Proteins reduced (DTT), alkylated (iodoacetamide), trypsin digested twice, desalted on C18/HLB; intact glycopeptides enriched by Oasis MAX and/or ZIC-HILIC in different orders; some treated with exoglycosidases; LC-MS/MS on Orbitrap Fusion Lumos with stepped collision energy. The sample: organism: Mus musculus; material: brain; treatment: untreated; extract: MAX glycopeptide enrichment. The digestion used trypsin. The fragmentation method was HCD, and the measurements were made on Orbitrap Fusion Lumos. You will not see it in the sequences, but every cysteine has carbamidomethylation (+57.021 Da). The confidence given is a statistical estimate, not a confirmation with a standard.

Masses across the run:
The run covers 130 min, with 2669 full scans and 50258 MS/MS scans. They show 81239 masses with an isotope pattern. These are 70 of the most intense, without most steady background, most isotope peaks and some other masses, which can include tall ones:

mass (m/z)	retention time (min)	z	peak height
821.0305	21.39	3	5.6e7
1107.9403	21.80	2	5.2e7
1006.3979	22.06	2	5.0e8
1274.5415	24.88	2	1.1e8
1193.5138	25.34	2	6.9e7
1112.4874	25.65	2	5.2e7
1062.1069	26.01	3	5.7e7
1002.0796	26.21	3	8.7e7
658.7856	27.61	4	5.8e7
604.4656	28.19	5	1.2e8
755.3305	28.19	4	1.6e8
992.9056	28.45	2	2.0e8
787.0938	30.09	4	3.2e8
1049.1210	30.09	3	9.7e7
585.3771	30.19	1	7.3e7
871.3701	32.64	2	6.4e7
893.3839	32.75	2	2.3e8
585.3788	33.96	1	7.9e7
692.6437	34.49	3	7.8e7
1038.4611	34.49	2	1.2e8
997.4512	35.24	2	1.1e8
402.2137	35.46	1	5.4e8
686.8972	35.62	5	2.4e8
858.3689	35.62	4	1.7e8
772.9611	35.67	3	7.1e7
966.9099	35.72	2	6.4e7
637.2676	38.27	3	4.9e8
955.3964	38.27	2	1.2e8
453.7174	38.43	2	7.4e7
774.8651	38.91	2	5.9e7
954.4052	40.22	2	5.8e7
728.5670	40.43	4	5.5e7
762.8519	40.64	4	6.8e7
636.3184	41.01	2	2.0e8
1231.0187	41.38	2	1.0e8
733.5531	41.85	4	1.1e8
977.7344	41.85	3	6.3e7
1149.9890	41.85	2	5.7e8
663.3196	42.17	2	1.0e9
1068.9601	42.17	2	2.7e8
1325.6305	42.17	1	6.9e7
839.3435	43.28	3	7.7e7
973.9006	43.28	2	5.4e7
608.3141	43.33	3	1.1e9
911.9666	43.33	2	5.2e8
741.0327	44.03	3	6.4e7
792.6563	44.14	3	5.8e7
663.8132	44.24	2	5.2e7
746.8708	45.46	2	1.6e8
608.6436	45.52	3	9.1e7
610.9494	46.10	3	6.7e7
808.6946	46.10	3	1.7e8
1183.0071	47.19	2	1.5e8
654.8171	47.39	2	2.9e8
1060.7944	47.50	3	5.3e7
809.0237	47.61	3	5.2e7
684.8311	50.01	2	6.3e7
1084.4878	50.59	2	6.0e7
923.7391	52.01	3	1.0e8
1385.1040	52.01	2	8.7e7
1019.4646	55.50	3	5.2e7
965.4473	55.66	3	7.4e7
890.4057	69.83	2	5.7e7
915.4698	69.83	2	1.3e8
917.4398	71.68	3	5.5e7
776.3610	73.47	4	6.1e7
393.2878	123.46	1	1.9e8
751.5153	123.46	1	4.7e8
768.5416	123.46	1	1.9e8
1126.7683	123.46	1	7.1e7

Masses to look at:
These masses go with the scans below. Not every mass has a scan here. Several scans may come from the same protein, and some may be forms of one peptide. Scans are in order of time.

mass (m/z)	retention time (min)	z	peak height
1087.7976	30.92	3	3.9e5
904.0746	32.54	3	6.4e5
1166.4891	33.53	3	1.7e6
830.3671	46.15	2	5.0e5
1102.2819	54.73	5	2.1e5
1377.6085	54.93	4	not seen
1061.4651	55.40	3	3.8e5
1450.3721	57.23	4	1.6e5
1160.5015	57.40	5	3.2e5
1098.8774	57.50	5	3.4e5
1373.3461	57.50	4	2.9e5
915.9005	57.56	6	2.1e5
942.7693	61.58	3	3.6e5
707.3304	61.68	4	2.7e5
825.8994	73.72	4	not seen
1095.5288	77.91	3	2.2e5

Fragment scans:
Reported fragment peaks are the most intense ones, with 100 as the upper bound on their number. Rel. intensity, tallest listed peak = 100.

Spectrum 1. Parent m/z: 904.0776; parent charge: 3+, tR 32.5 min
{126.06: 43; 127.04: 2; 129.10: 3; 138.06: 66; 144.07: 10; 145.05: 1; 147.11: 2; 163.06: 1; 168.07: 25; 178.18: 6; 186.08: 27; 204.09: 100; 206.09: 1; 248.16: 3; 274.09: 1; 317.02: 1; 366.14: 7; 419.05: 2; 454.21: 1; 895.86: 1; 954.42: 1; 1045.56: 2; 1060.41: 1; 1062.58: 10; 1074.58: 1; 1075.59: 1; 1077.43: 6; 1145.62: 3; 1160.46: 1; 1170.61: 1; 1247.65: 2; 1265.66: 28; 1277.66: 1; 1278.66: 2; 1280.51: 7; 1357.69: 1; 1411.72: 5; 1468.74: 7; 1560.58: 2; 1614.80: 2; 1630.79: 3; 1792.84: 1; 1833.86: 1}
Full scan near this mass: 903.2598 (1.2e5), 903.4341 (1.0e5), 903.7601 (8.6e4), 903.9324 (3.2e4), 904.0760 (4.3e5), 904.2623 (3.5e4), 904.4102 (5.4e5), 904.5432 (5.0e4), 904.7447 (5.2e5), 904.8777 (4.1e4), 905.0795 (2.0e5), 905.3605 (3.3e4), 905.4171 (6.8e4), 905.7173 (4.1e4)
Fragment assignments: none made
Peptide: no confident match

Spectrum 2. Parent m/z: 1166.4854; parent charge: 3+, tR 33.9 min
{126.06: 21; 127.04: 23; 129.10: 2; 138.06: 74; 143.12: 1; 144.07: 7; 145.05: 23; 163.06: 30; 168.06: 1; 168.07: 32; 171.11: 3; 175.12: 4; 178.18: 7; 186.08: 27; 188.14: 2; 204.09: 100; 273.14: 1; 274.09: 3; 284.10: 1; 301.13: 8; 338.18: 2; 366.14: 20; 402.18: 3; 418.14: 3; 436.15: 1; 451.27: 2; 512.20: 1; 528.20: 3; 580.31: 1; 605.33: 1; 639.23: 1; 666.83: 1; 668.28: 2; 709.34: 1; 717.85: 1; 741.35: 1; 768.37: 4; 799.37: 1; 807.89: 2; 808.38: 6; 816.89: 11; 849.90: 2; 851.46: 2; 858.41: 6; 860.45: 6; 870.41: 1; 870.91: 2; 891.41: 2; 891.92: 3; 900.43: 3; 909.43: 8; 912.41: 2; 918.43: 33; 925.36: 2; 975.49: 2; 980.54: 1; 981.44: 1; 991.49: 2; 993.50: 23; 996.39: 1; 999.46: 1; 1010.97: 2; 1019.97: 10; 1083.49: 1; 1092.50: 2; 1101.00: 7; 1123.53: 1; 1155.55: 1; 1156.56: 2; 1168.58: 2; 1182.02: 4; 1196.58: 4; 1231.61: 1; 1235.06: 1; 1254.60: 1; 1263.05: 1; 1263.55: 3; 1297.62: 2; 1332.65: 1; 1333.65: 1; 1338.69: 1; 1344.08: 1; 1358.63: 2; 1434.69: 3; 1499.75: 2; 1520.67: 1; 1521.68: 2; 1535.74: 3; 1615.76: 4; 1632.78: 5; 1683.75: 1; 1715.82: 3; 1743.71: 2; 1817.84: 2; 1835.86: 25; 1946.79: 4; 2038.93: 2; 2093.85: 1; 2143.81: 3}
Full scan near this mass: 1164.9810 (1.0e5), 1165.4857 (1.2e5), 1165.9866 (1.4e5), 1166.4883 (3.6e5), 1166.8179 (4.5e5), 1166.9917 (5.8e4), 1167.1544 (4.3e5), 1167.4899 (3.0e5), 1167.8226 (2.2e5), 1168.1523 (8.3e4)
Fragment assignments: 175.12 = y1 +R; 338.18 = y2 +Y; 451.27 = y3 +I; 580.31 = y4 +E; 851.46 = y7 +GTL; 1231.61 = y10 +HEN; 1332.65 = y11 +T; 666.83 = y11 2+; 301.13 = b2 +YH; 402.18 = b3 +T; 668.28 = b5 +HE; 273.14 = a2; 138.06 = HexNAc fragment; 144.07 = HexNAc fragment; 168.07 = HexNAc-2H2O; 186.08 = HexNAc-H2O; 204.09 = HexNAc; 366.14 = HexHexNAc; 528.20 = Hex2HexNAc; 816.89 = Y0 2+; 918.43 = Y1 2+; 1019.97 = Y2 2+; 1101.00 = Y3 2+; 1182.02 = Y4 2+; 1263.05 = Y5 2+; 1632.78 = Y0; 1835.86 = Y1; 2038.93 = Y2; 1263.55 = Y5 2+ M+1; 1333.65 = y11 M+1
Peptide: YHTHENGTLEIYR, glycosylated (about 1865 Da of glycan, composition uncertain)
Estimated probability: 90%
Protein: Neural cell adhesion molecule L1-like protein (Chl1, P70232)

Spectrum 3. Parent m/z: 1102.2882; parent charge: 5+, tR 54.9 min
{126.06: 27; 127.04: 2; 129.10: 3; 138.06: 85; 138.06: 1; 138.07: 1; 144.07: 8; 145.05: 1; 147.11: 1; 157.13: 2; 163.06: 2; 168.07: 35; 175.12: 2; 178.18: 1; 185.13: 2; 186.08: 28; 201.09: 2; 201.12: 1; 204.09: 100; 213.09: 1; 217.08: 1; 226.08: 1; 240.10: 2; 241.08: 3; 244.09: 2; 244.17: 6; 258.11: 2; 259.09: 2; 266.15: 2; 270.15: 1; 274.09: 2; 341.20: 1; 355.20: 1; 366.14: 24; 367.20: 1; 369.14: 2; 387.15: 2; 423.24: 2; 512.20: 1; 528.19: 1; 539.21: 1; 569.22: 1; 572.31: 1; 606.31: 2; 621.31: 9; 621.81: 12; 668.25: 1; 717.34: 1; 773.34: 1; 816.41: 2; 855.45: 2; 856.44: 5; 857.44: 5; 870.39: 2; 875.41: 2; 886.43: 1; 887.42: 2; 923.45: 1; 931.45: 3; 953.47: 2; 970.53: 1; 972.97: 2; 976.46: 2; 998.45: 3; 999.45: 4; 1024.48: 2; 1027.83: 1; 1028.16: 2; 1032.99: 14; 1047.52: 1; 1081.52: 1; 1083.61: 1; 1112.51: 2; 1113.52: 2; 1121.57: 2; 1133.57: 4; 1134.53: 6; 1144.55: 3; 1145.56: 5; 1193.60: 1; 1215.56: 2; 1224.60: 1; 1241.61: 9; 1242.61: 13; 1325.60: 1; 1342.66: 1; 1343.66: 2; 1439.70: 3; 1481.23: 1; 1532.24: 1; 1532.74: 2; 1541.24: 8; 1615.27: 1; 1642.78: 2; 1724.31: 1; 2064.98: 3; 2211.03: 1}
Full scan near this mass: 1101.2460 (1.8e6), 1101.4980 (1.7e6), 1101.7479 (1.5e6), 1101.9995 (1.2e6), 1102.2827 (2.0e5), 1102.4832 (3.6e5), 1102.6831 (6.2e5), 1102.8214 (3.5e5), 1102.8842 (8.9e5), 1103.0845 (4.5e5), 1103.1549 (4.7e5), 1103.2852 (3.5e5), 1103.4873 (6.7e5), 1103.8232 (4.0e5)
Fragment assignments: 147.11 = y1 +K; 341.20 = y3 +HG; 606.31 = y5 +HQ; 717.34 = b6; 816.41 = b7 +V; 953.47 = b8 +H; 1081.52 = b10 +GA; 129.10 = y1-H2O; 138.06 = HexNAc fragment; 144.07 = HexNAc fragment; 168.07 = HexNAc-2H2O; 186.08 = HexNAc-H2O; 204.09 = HexNAc; 366.14 = HexHexNAc; 512.20 = HexHexNAcFuc; 528.19 = Hex2HexNAc; 1027.83 = Y1 3+; 1439.70 = Y0 2+; 1541.24 = Y1 2+; 1642.78 = Y2 2+; 226.08 = EN-H2O internal; 244.09 = EN internal; 1028.16 = Y1 3+ M+1
Peptide: VFFGEHVHGATINFTMENQIHQHGK carrying about 2629 Da of N-glycan of unsettled composition
Estimated probability: 90%
Protein: Synaptic vesicle glycoprotein 2B (Sv2b, Q8BG39)

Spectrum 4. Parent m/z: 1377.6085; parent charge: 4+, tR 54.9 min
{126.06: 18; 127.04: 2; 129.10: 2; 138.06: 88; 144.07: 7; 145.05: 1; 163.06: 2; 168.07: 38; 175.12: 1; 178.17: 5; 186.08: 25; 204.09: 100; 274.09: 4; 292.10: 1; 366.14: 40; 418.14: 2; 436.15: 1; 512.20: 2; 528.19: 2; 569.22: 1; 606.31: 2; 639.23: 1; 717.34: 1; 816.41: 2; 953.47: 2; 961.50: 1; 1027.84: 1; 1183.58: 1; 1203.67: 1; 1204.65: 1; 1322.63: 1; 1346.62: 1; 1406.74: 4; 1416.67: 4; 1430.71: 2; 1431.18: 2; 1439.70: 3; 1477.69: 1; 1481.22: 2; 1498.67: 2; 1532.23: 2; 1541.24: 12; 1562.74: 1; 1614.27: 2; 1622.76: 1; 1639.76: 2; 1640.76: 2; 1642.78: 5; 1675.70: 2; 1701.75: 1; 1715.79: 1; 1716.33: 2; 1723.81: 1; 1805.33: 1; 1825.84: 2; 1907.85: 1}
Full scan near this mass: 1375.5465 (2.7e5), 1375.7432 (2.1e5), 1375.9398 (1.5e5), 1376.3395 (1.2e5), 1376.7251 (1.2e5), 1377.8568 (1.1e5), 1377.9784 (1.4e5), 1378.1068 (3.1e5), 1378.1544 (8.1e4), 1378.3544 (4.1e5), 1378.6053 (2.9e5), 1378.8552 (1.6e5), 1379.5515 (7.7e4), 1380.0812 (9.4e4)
Fragment assignments: 606.31 = y5; 961.50 = y8 +NQI; 1322.63 = y11 +TME; 717.34 = b6; 816.41 = b7 +V; 953.47 = b8 +H; 129.10 = y1-H2O; 138.06 = HexNAc fragment; 144.07 = HexNAc fragment; 168.07 = HexNAc-2H2O; 186.08 = HexNAc-H2O; 204.09 = HexNAc; 366.14 = HexHexNAc; 512.20 = HexHexNAcFuc; 528.19 = Hex2HexNAc; 1027.84 = Y1 3+; 1439.70 = Y0 2+; 1541.24 = Y1 2+; 1614.27 = Y1+Fuc 2+; 1642.78 = Y2 2+; 1715.79 = Y2+Fuc 2+; 1723.81 = Y3 2+
Peptide: VFFGEHVHGATINFTMENQIHQHGK plus an N-glycan near 2629 Da; its composition is open
Estimated probability: 90%
Protein: Synaptic vesicle glycoprotein 2B (Sv2b, Q8BG39)

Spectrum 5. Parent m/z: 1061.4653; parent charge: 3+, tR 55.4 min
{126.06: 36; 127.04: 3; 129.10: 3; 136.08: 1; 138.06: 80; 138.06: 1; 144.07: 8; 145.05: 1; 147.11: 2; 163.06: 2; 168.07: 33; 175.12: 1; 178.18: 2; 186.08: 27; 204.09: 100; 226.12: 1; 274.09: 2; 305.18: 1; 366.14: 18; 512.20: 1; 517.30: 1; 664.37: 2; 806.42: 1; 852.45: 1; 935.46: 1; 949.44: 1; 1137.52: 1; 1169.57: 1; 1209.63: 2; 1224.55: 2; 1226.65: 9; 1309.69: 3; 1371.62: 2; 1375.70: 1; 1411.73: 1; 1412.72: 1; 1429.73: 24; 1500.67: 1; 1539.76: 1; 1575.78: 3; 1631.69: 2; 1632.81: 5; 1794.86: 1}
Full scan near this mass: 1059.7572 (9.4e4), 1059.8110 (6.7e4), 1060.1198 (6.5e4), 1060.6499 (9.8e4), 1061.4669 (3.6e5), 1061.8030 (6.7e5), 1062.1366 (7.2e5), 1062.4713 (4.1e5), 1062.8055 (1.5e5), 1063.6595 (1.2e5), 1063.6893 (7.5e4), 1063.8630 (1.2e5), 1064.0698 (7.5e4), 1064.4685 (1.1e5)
Fragment assignments: 147.11 = y1 +K; 517.30 = y4 +LEQ; 664.37 = y5 +F; 852.45 = y7 +ST; 129.10 = y1-H2O; 806.42 = b7-NH3; 935.46 = b8-NH3; 138.06 = HexNAc fragment; 144.07 = HexNAc fragment; 168.07 = HexNAc-2H2O; 186.08 = HexNAc-H2O; 204.09 = HexNAc; 366.14 = HexHexNAc; 512.20 = HexHexNAcFuc; 1226.65 = Y0; 1429.73 = Y1; 1575.78 = Y1+Fuc; 1632.81 = Y2; 1794.86 = Y3
Peptide: FINSTFLEQK carrying about 1956 Da of N-glycan of unsettled composition
Estimated probability: 90%
Protein: Synaptic vesicle glycoprotein 2B (Sv2b, Q8BG39)

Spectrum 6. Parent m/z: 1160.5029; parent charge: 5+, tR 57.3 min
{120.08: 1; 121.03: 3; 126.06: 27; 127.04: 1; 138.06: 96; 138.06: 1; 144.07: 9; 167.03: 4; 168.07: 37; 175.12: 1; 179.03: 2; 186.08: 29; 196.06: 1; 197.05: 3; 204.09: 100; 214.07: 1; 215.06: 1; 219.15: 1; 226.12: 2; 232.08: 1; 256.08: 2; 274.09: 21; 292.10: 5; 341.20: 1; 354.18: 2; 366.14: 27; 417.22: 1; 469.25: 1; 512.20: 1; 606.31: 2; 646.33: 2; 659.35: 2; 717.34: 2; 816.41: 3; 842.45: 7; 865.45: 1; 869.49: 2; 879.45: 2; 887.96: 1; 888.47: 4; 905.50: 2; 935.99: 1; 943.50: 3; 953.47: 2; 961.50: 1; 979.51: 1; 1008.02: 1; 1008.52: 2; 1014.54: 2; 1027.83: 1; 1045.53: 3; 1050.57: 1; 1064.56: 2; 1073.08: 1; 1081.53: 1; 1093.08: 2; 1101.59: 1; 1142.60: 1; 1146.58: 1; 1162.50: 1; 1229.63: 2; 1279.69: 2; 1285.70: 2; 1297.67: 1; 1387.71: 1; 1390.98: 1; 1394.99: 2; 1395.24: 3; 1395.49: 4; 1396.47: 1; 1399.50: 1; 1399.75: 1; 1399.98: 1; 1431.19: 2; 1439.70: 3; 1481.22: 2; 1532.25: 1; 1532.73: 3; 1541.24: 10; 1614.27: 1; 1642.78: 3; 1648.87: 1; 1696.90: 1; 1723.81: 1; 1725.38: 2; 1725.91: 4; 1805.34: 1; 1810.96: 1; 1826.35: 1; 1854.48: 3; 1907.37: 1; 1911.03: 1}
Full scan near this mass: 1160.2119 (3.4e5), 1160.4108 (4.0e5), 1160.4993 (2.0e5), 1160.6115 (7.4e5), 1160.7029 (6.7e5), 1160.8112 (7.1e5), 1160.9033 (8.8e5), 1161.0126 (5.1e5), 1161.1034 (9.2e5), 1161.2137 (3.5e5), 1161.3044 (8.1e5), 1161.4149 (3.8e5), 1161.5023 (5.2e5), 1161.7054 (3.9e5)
Fragment assignments: 341.20 = y3 +HGK; 469.25 = y4 +Q; 606.31 = y5 +H; 961.50 = y8 +NQI; 717.34 = b6; 816.41 = b7 +V; 953.47 = b8 +H; 1081.53 = b10 +GA; 219.15 = a2; 138.06 = HexNAc fragment; 144.07 = HexNAc fragment; 168.07 = HexNAc-2H2O; 186.08 = HexNAc-H2O; 204.09 = HexNAc; 274.09 = NeuAc-H2O; 292.10 = NeuAc; 366.14 = HexHexNAc; 512.20 = HexHexNAcFuc; 1027.83 = Y1 3+; 1439.70 = Y0 2+; 1541.24 = Y1 2+; 1614.27 = Y1+Fuc 2+; 1642.78 = Y2 2+; 1723.81 = Y3 2+; 120.08 = F immonium
Peptide: VFFGEHVHGATINFTMENQIHQHGK carrying about 2920 Da of N-glycan of unsettled composition
Estimated probability: 90%
Protein: Synaptic vesicle glycoprotein 2B (Sv2b, Q8BG39)

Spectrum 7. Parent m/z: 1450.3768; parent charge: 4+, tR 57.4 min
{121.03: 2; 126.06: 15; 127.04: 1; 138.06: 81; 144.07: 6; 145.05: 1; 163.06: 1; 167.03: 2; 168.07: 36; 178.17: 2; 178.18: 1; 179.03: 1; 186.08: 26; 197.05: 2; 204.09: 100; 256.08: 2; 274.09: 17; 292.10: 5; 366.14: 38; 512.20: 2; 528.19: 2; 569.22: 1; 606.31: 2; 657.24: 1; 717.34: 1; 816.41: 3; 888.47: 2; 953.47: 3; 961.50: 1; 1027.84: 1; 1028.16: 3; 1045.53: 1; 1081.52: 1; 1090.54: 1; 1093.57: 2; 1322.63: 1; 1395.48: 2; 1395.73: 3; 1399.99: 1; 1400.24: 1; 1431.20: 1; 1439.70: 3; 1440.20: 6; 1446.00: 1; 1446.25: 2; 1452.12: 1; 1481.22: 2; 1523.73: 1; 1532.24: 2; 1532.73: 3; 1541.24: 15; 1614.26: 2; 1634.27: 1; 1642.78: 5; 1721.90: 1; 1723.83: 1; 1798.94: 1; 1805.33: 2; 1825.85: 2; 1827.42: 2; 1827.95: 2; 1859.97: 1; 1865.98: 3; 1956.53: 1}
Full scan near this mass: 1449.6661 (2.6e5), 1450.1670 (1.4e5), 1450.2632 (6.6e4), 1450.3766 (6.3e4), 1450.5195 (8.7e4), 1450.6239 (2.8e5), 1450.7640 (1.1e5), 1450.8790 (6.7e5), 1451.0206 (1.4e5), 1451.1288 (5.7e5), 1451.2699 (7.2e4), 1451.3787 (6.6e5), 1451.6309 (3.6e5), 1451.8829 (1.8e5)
Fragment assignments: 606.31 = y5; 961.50 = y8 +NQI; 1090.54 = y9 +E; 1322.63 = y11 +TM; 717.34 = b6; 816.41 = b7 +V; 953.47 = b8 +H; 1081.52 = b10 +GA; 138.06 = HexNAc fragment; 144.07 = HexNAc fragment; 168.07 = HexNAc-2H2O; 186.08 = HexNAc-H2O; 204.09 = HexNAc; 274.09 = NeuAc-H2O; 292.10 = NeuAc; 366.14 = HexHexNAc; 512.20 = HexHexNAcFuc; 528.19 = Hex2HexNAc; 657.24 = HexHexNAcNeuAc; 1027.84 = Y1 3+; 1439.70 = Y0 2+; 1541.24 = Y1 2+; 1614.26 = Y1+Fuc 2+; 1642.78 = Y2 2+; 1028.16 = Y1 3+ M+1; 1440.20 = Y0 2+ M+1
Peptide: VFFGEHVHGATINFTMENQIHQHGK, glycosylated (about 2920 Da of glycan, composition uncertain)
Estimated probability: 90%
Protein: Synaptic vesicle glycoprotein 2B (Sv2b, Q8BG39)

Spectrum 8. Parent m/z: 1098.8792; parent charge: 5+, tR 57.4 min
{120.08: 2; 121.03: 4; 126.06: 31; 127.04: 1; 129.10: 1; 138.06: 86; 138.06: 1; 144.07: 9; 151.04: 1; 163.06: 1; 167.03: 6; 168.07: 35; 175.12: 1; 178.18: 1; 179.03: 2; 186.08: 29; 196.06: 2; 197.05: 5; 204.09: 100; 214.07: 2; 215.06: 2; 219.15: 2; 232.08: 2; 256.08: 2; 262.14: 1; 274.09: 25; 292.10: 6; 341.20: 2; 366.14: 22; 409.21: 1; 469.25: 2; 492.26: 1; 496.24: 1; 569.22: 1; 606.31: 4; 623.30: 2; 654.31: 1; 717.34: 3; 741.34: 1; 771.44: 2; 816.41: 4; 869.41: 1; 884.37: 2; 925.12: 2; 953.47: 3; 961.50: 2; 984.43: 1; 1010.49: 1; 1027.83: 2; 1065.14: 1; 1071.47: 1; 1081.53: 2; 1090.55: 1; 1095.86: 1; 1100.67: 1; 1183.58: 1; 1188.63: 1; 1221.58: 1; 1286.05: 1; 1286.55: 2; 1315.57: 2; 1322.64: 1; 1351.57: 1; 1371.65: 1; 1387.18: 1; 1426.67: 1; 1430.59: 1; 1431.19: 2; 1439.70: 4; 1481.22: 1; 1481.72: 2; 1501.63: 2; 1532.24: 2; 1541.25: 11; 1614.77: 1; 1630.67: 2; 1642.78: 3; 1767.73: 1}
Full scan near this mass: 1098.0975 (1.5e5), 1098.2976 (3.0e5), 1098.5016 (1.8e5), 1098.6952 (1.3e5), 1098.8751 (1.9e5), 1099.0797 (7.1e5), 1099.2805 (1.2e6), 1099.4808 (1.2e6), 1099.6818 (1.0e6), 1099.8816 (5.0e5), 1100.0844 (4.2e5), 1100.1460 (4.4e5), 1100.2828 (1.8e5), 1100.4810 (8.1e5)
Fragment assignments: 341.20 = y3 +HGK; 469.25 = y4 +Q; 606.31 = y5 +H; 961.50 = y8 +NQI; 1090.55 = y9 +E; 1221.58 = y10 +M; 1322.64 = y11 +T; 717.34 = b6; 816.41 = b7 +V; 953.47 = b8 +H; 1010.49 = b9 +G; 1081.53 = b10 +A; 129.10 = y1-H2O; 219.15 = a2; 138.06 = HexNAc fragment; 144.07 = HexNAc fragment; 168.07 = HexNAc-2H2O; 186.08 = HexNAc-H2O; 204.09 = HexNAc; 274.09 = NeuAc-H2O; 292.10 = NeuAc; 366.14 = HexHexNAc; 1027.83 = Y1 3+; 1439.70 = Y0 2+; 1541.25 = Y1 2+; 1642.78 = Y2 2+; 120.08 = F immonium
Peptide: VFFGEHVHGATINFTMENQIHQHGK, glycosylated (about 2612 Da of glycan, composition uncertain)
Estimated probability: 90%
Protein: Synaptic vesicle glycoprotein 2B (Sv2b, Q8BG39)

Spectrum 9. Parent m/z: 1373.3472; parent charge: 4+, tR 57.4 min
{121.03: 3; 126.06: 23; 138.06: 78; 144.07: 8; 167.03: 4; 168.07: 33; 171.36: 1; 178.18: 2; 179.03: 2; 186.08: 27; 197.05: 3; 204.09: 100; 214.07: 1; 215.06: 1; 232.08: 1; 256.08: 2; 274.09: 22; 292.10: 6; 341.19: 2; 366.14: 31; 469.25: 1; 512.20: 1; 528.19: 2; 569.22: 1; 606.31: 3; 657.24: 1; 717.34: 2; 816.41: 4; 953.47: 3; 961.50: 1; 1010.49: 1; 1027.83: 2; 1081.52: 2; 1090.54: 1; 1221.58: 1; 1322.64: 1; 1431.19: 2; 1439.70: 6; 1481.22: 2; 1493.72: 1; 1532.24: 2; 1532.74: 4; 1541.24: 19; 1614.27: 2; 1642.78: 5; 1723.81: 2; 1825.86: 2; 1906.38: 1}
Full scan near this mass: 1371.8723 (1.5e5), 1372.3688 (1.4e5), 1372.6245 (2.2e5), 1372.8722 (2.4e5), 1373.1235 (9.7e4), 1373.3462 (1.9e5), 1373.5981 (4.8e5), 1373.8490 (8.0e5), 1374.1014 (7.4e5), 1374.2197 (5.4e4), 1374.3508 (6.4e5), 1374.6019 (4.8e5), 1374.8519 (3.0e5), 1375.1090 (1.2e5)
Fragment assignments: 341.19 = y3 +HGK; 469.25 = y4 +Q; 606.31 = y5 +H; 961.50 = y8 +NQI; 1090.54 = y9 +E; 1221.58 = y10 +M; 1322.64 = y11 +T; 717.34 = b6; 816.41 = b7 +V; 953.47 = b8 +H; 1010.49 = b9 +G; 1081.52 = b10 +A; 138.06 = HexNAc fragment; 144.07 = HexNAc fragment; 168.07 = HexNAc-2H2O; 186.08 = HexNAc-H2O; 204.09 = HexNAc; 274.09 = NeuAc-H2O; 292.10 = NeuAc; 366.14 = HexHexNAc; 512.20 = HexHexNAcFuc; 528.19 = Hex2HexNAc; 657.24 = HexHexNAcNeuAc; 1027.83 = Y1 3+; 1439.70 = Y0 2+; 1541.24 = Y1 2+; 1614.27 = Y1+Fuc 2+; 1642.78 = Y2 2+; 1723.81 = Y3 2+
Peptide: VFFGEHVHGATINFTMENQIHQHGK carrying about 2612 Da of N-glycan of unsettled composition
Estimated probability: 90%
Protein: Synaptic vesicle glycoprotein 2B (Sv2b, Q8BG39)

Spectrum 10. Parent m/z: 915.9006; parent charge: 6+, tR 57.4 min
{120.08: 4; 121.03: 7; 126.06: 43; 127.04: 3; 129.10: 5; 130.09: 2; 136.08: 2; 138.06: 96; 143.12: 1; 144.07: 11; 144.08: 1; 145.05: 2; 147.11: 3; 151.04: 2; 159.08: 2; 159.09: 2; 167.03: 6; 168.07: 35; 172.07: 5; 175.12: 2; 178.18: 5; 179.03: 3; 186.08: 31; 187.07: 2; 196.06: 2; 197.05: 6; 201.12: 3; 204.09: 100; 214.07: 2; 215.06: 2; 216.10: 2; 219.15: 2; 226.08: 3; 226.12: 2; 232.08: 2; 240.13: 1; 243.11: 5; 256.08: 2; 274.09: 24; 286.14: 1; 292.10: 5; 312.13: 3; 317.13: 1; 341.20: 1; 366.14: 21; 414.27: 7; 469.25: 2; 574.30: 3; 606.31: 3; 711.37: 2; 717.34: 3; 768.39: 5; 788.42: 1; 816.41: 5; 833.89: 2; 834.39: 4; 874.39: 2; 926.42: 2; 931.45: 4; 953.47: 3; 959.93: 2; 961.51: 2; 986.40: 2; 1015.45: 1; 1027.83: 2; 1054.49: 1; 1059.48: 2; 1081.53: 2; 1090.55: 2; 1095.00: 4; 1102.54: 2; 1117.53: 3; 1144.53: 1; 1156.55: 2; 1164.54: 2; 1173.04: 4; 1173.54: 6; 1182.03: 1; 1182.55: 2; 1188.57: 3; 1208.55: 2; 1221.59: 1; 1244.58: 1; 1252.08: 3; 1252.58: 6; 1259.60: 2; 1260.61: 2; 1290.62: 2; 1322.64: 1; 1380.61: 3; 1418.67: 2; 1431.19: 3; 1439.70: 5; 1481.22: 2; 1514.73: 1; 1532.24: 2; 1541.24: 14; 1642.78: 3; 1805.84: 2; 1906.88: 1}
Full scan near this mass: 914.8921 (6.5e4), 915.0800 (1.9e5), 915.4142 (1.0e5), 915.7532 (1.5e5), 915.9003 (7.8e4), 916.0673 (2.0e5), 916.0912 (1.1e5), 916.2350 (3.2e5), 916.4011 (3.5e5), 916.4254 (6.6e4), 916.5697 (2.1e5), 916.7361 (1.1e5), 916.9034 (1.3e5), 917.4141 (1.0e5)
Fragment assignments: 147.11 = y1 +K; 341.20 = y3 +HG; 469.25 = y4 +Q; 606.31 = y5 +H; 961.51 = y8 +NQI; 1090.55 = y9 +E; 1221.59 = y10 +M; 1322.64 = y11 +T; 717.34 = b6; 816.41 = b7 +V; 953.47 = b8 +H; 1081.53 = b10 +GA; 129.10 = y1-H2O; 130.09 = y1-NH3; 1260.61 = b22-H2O 2+; 219.15 = a2; 788.42 = a7; 138.06 = HexNAc fragment; 144.07 = HexNAc fragment; 168.07 = HexNAc-2H2O; 186.08 = HexNAc-H2O; 204.09 = HexNAc; 274.09 = NeuAc-H2O; 292.10 = NeuAc; 366.14 = HexHexNAc; 1027.83 = Y1 3+; 1439.70 = Y0 2+; 1541.24 = Y1 2+; 1642.78 = Y2 2+; 159.08 = GE-CO internal; 187.07 = GE internal; 243.11 = NQ internal; 120.08 = F immonium
Peptide: VFFGEHVHGATINFTMENQIHQHGK, glycosylated (about 2612 Da of glycan, composition uncertain)
Estimated probability: 90%
Protein: Synaptic vesicle glycoprotein 2B (Sv2b, Q8BG39)

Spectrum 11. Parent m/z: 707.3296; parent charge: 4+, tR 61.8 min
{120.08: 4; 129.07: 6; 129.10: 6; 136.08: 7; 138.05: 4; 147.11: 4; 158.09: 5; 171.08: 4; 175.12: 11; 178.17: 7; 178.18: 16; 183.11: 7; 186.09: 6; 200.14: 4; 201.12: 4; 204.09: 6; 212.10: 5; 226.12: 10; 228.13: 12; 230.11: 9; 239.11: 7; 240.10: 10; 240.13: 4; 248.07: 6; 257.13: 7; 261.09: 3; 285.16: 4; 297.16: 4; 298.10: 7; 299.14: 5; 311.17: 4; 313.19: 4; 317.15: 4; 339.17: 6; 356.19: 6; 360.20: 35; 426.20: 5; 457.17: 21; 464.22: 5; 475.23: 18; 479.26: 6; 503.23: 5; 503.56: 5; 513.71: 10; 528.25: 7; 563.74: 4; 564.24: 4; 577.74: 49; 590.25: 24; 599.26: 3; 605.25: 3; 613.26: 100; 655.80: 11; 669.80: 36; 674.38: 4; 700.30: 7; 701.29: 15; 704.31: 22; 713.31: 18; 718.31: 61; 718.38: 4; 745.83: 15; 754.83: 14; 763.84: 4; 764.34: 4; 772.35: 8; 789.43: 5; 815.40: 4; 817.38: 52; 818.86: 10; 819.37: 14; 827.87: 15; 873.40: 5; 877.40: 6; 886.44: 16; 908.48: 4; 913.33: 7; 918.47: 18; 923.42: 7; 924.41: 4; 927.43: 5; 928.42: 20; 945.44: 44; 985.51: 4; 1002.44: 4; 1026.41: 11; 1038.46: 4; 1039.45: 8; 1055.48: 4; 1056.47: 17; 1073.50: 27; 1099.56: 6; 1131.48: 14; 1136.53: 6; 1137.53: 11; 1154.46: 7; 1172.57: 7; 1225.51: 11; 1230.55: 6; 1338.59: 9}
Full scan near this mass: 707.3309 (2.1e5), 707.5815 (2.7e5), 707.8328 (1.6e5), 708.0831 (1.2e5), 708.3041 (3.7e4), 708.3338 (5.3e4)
Fragment assignments: 175.12 = y1 +R; 360.20 = y3 +GQ; 475.23 = y4 +D; 590.25 = y5 +D; 718.31 = y6 +Q; 817.38 = y7 +V; 945.44 = y8 +Q; 1073.50 = y9 +Q; 1172.57 = y10 +V; 298.10 = b2 +HC; 913.33 = b7; 457.17 = b7 2+; 1026.41 = b8 +I; 513.71 = b8 2+; 1154.46 = b9 +Q; 577.74 = b9 2+; 1225.51 = b10 +A; 613.26 = b10 2+; 1338.59 = b11 +L; 669.80 = b11 2+; 713.31 = b12 2+ +S; 763.84 = b13 2+ +T; 827.87 = b14 2+ +Q; 877.40 = b15 2+ +V; 158.09 = y1-NH3; 700.30 = y6-H2O; 701.29 = y6-NH3; 927.43 = y8-H2O; 928.42 = y8-NH3; 464.22 = y8-H2O 2+; 1055.48 = y9-H2O; 1056.47 = y9-NH3; 528.25 = y9-H2O 2+; 704.31 = b12-H2O 2+; 754.83 = b13-H2O 2+; 818.86 = b14-H2O 2+; 183.11 = LS-H2O internal; 186.09 = GQ internal; 200.14 = QV-CO internal; 201.12 = LS internal; 212.10 = TQ-H2O internal; 228.13 = QV internal; 230.11 = TQ internal; 257.13 = QQ internal; 299.14 = STQ-H2O internal; 313.19 = IQA internal; 317.15 = STQ internal; 356.19 = QVQ internal; 136.08 = Y immonium; 764.34 = b13 2+ M+1; 819.37 = b14-H2O 2+ M+1
Peptide: HCAYEHDIQALSTQVQQVQDDGQR
Estimated probability: 99%
Protein: Spectrin beta chain (Sptbn2, Q68FG2)

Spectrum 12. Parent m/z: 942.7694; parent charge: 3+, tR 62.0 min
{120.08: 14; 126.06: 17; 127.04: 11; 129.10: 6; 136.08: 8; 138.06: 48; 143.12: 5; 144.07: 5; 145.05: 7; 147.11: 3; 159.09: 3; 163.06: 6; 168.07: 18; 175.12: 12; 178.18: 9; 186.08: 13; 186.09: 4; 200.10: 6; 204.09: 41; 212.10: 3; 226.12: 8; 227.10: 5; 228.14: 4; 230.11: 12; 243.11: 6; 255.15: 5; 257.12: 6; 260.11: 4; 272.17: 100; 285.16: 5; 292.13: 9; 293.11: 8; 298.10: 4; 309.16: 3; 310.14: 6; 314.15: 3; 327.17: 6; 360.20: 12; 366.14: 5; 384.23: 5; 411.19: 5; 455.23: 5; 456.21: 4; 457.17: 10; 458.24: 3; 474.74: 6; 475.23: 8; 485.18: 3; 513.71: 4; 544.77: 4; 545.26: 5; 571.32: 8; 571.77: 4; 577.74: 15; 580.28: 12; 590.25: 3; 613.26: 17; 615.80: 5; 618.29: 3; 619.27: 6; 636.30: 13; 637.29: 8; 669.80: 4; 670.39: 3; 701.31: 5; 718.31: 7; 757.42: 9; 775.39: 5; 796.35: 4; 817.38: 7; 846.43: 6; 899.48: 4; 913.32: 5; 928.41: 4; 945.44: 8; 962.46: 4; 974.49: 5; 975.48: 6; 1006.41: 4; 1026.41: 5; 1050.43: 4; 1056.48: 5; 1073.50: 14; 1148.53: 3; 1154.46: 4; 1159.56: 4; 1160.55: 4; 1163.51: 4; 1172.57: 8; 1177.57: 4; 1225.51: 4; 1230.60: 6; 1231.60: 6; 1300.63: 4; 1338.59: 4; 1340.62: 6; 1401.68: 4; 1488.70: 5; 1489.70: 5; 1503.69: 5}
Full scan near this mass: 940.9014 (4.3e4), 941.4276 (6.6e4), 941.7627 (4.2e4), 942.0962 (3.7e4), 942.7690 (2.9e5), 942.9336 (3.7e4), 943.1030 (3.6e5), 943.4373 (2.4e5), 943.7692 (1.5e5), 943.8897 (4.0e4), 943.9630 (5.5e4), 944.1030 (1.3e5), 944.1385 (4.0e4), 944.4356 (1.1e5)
Same neutral mass as scan 11, in a different charge state and at about the same time. Recurring here: scan 11's y3, y4, y5, y6, y7, y8, y9 and y10.
Fragment assignments: 175.12 = y1 +R; 360.20 = y3 +GQ; 475.23 = y4 +D; 590.25 = y5 +D; 718.31 = y6 +Q; 817.38 = y7 +V; 945.44 = y8 +Q; 1073.50 = y9 +Q; 1172.57 = y10 +V; 1300.63 = y11 +Q; 1401.68 = y12 +T; 1488.70 = y13 +S; 298.10 = b2 +HC; 913.32 = b7; 457.17 = b7 2+; 1026.41 = b8 +I; 513.71 = b8 2+; 1154.46 = b9 +Q; 577.74 = b9 2+; 1225.51 = b10 +A; 613.26 = b10 2+; 1338.59 = b11 +L; 669.80 = b11 2+; 928.41 = y8-NH3; 1056.48 = y9-NH3; 136.08 = Y immonium; 1489.70 = y13 M+1
Peptide: HCAYEHDIQALSTQVQQVQDDGQR
Estimated probability: 99%
Protein: Spectrin beta chain (Sptbn2, Q68FG2)

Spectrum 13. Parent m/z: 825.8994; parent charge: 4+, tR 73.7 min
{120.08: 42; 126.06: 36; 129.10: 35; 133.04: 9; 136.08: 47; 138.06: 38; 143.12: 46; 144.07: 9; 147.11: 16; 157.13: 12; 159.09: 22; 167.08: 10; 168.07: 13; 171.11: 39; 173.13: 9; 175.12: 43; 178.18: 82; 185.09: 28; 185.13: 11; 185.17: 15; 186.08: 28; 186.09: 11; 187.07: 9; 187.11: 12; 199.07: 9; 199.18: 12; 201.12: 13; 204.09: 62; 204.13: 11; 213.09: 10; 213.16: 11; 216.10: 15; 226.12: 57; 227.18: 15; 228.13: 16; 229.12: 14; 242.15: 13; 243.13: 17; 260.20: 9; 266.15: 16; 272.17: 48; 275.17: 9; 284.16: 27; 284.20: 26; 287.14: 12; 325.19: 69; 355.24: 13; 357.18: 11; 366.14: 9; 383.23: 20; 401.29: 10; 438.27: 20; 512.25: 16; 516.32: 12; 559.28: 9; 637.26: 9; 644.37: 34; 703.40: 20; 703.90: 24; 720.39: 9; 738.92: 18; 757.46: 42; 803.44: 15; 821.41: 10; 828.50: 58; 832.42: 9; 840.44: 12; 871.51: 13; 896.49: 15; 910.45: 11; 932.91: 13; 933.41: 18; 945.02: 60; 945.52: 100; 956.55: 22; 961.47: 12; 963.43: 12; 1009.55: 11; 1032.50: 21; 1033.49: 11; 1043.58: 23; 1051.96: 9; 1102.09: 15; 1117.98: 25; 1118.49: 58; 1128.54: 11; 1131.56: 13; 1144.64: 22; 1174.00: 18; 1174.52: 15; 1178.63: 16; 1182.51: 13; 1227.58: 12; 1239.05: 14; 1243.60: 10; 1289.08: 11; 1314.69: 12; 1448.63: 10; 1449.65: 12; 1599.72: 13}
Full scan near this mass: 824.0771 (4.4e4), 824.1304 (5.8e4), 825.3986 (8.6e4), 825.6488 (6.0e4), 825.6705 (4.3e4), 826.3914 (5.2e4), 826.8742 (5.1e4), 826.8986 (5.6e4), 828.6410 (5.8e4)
Fragment assignments: 175.12 = y1 +R; 401.29 = y3 +II; 516.32 = y4 +D; 644.37 = y5 +Q; 757.46 = y6 +I; 828.50 = y7 +A; 956.55 = y8 +Q; 1043.58 = y9 +S; 1144.64 = y10 +T; 171.11 = b2 +AV; 284.20 = b3 +L; 355.24 = b4 +A; 143.12 = a2
Peptide: AVLASM[Oxidation]DNENMHTPDIGGQGTTSQAIQDIIR as its M+1 isotope
Estimated probability: 90%
Protein: Isocitrate dehydrogenase [NAD] subunit gamma 1, mitochondrial (Idh3g, P70404)

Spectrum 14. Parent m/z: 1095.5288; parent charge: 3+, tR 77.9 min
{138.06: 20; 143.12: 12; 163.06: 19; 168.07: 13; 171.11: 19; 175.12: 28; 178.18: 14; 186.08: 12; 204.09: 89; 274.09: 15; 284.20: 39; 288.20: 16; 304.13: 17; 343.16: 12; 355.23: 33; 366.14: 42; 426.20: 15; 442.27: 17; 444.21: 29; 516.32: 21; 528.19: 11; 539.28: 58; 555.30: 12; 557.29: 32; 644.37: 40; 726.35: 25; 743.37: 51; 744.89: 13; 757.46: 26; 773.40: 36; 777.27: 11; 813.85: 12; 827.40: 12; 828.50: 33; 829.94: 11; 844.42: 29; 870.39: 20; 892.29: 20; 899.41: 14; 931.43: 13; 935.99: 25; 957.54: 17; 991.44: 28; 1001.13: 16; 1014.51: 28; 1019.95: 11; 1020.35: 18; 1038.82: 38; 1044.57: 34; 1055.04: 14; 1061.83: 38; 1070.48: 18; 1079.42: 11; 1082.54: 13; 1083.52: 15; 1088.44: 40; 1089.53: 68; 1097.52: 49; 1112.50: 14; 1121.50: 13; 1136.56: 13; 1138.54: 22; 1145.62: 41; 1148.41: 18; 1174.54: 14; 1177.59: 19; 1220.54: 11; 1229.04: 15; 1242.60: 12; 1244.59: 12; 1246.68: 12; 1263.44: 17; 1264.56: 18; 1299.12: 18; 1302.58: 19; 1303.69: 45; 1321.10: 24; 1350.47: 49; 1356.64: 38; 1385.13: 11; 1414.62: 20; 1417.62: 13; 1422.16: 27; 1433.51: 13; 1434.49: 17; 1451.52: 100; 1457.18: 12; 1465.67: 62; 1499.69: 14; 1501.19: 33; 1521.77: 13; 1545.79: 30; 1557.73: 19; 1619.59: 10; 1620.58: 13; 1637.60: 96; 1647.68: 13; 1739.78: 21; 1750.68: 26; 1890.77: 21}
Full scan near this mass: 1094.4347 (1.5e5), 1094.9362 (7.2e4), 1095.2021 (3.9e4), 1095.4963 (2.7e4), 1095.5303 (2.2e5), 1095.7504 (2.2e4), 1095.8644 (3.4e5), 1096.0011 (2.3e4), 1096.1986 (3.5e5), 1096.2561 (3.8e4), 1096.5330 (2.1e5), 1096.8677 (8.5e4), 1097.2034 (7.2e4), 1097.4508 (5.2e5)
Fragment assignments: 175.12 = y1 +R; 288.20 = y2 +I; 516.32 = y4 +DI; 644.37 = y5 +Q; 757.46 = y6 +I; 828.50 = y7 +A; 957.54 = y8 +E; 1044.57 = y9 +S; 1145.62 = y10 +T; 1246.68 = y11 +T; 1303.69 = y12 +G; 744.89 = y14 2+ +GQ; 1545.79 = y15 +G; 773.40 = y15 2+; 829.94 = y16 2+ +I; 935.99 = y18 2+ +PD; 1055.04 = y20 2+ +HT; 1299.12 = y24 2+; 1356.64 = y25 2+ +D; 1422.16 = y26 2+ +M; 1465.67 = y27 2+ +S; 1501.19 = y28 2+ +A; 1001.13 = y28 3+; 1557.73 = y29 2+ +L; 1038.82 = y29 3+; 171.11 = b2 +AV; 284.20 = b3 +L; 355.23 = b4 +A; 442.27 = b5 +S; 931.43 = b9; 1414.62 = b13; 813.85 = b15 2+ +PD; 1739.78 = b16 +I; 870.39 = b16 2+; 991.44 = b19 2+ +GGQ; 1019.95 = b20 2+ +G; 1070.48 = b21 2+ +T; 1229.04 = b24 2+ +TSE; 1264.56 = b25 2+ +A; 1321.10 = b26 2+ +I; 1385.13 = b27 2+ +Q; 555.30 = b6-H2O; 1112.50 = b22-NH3 2+; 143.12 = a2; 1089.53 = prec-H2O 3+; 343.16 = DIGG internal
Peptide: AVLASMDNENMHTPDIGGQGTTSEAIQDIIR
Estimated probability: 99%
Protein: Isocitrate dehydrogenase [NAD] subunit gamma, mitochondrial (IDH3G, Q58CP0, Bos taurus)

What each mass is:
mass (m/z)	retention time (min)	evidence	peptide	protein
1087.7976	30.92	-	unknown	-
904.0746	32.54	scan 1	unknown	-
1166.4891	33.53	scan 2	YHTHENGTLEIYR plus an N-glycan near 1865 Da; its composition is open	Chl1
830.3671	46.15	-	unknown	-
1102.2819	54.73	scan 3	VFFGEHVHGATINFTMENQIHQHGK, glycosylated (about 2629 Da of glycan, composition uncertain)	Sv2b
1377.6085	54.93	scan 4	VFFGEHVHGATINFTMENQIHQHGK, glycosylated (about 2629 Da of glycan, composition uncertain)	Sv2b
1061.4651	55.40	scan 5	FINSTFLEQK carrying about 1956 Da of N-glycan of unsettled composition	Sv2b
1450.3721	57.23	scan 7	VFFGEHVHGATINFTMENQIHQHGK with an N-glycan of about 2920 Da, composition not settled	Sv2b
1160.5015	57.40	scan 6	VFFGEHVHGATINFTMENQIHQHGK plus an N-glycan near 2920 Da; its composition is open	Sv2b
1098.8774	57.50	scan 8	VFFGEHVHGATINFTMENQIHQHGK, glycosylated (about 2612 Da of glycan, composition uncertain)	Sv2b
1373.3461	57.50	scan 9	VFFGEHVHGATINFTMENQIHQHGK carrying about 2612 Da of N-glycan of unsettled composition	Sv2b
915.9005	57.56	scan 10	VFFGEHVHGATINFTMENQIHQHGK plus an N-glycan near 2612 Da; its composition is open	Sv2b
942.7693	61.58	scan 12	HCAYEHDIQALSTQVQQVQDDGQR	Sptbn2
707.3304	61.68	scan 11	HCAYEHDIQALSTQVQQVQDDGQR	Sptbn2
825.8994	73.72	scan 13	AVLASM[Oxidation]DNENMHTPDIGGQGTTSQAIQDIIR as its M+1 isotope	Idh3g
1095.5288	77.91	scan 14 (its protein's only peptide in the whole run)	AVLASMDNENMHTPDIGGQGTTSEAIQDIIR	IDH3G (rests on one peptide)

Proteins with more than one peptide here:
- Scans 3, 4, 5, 6, 7, 8, 9 and 10: 2 peptides of Synaptic vesicle glycoprotein 2B (Sv2b, Q8BG39). These scans cover residues 429-453 and 514-523 of its 683 residues.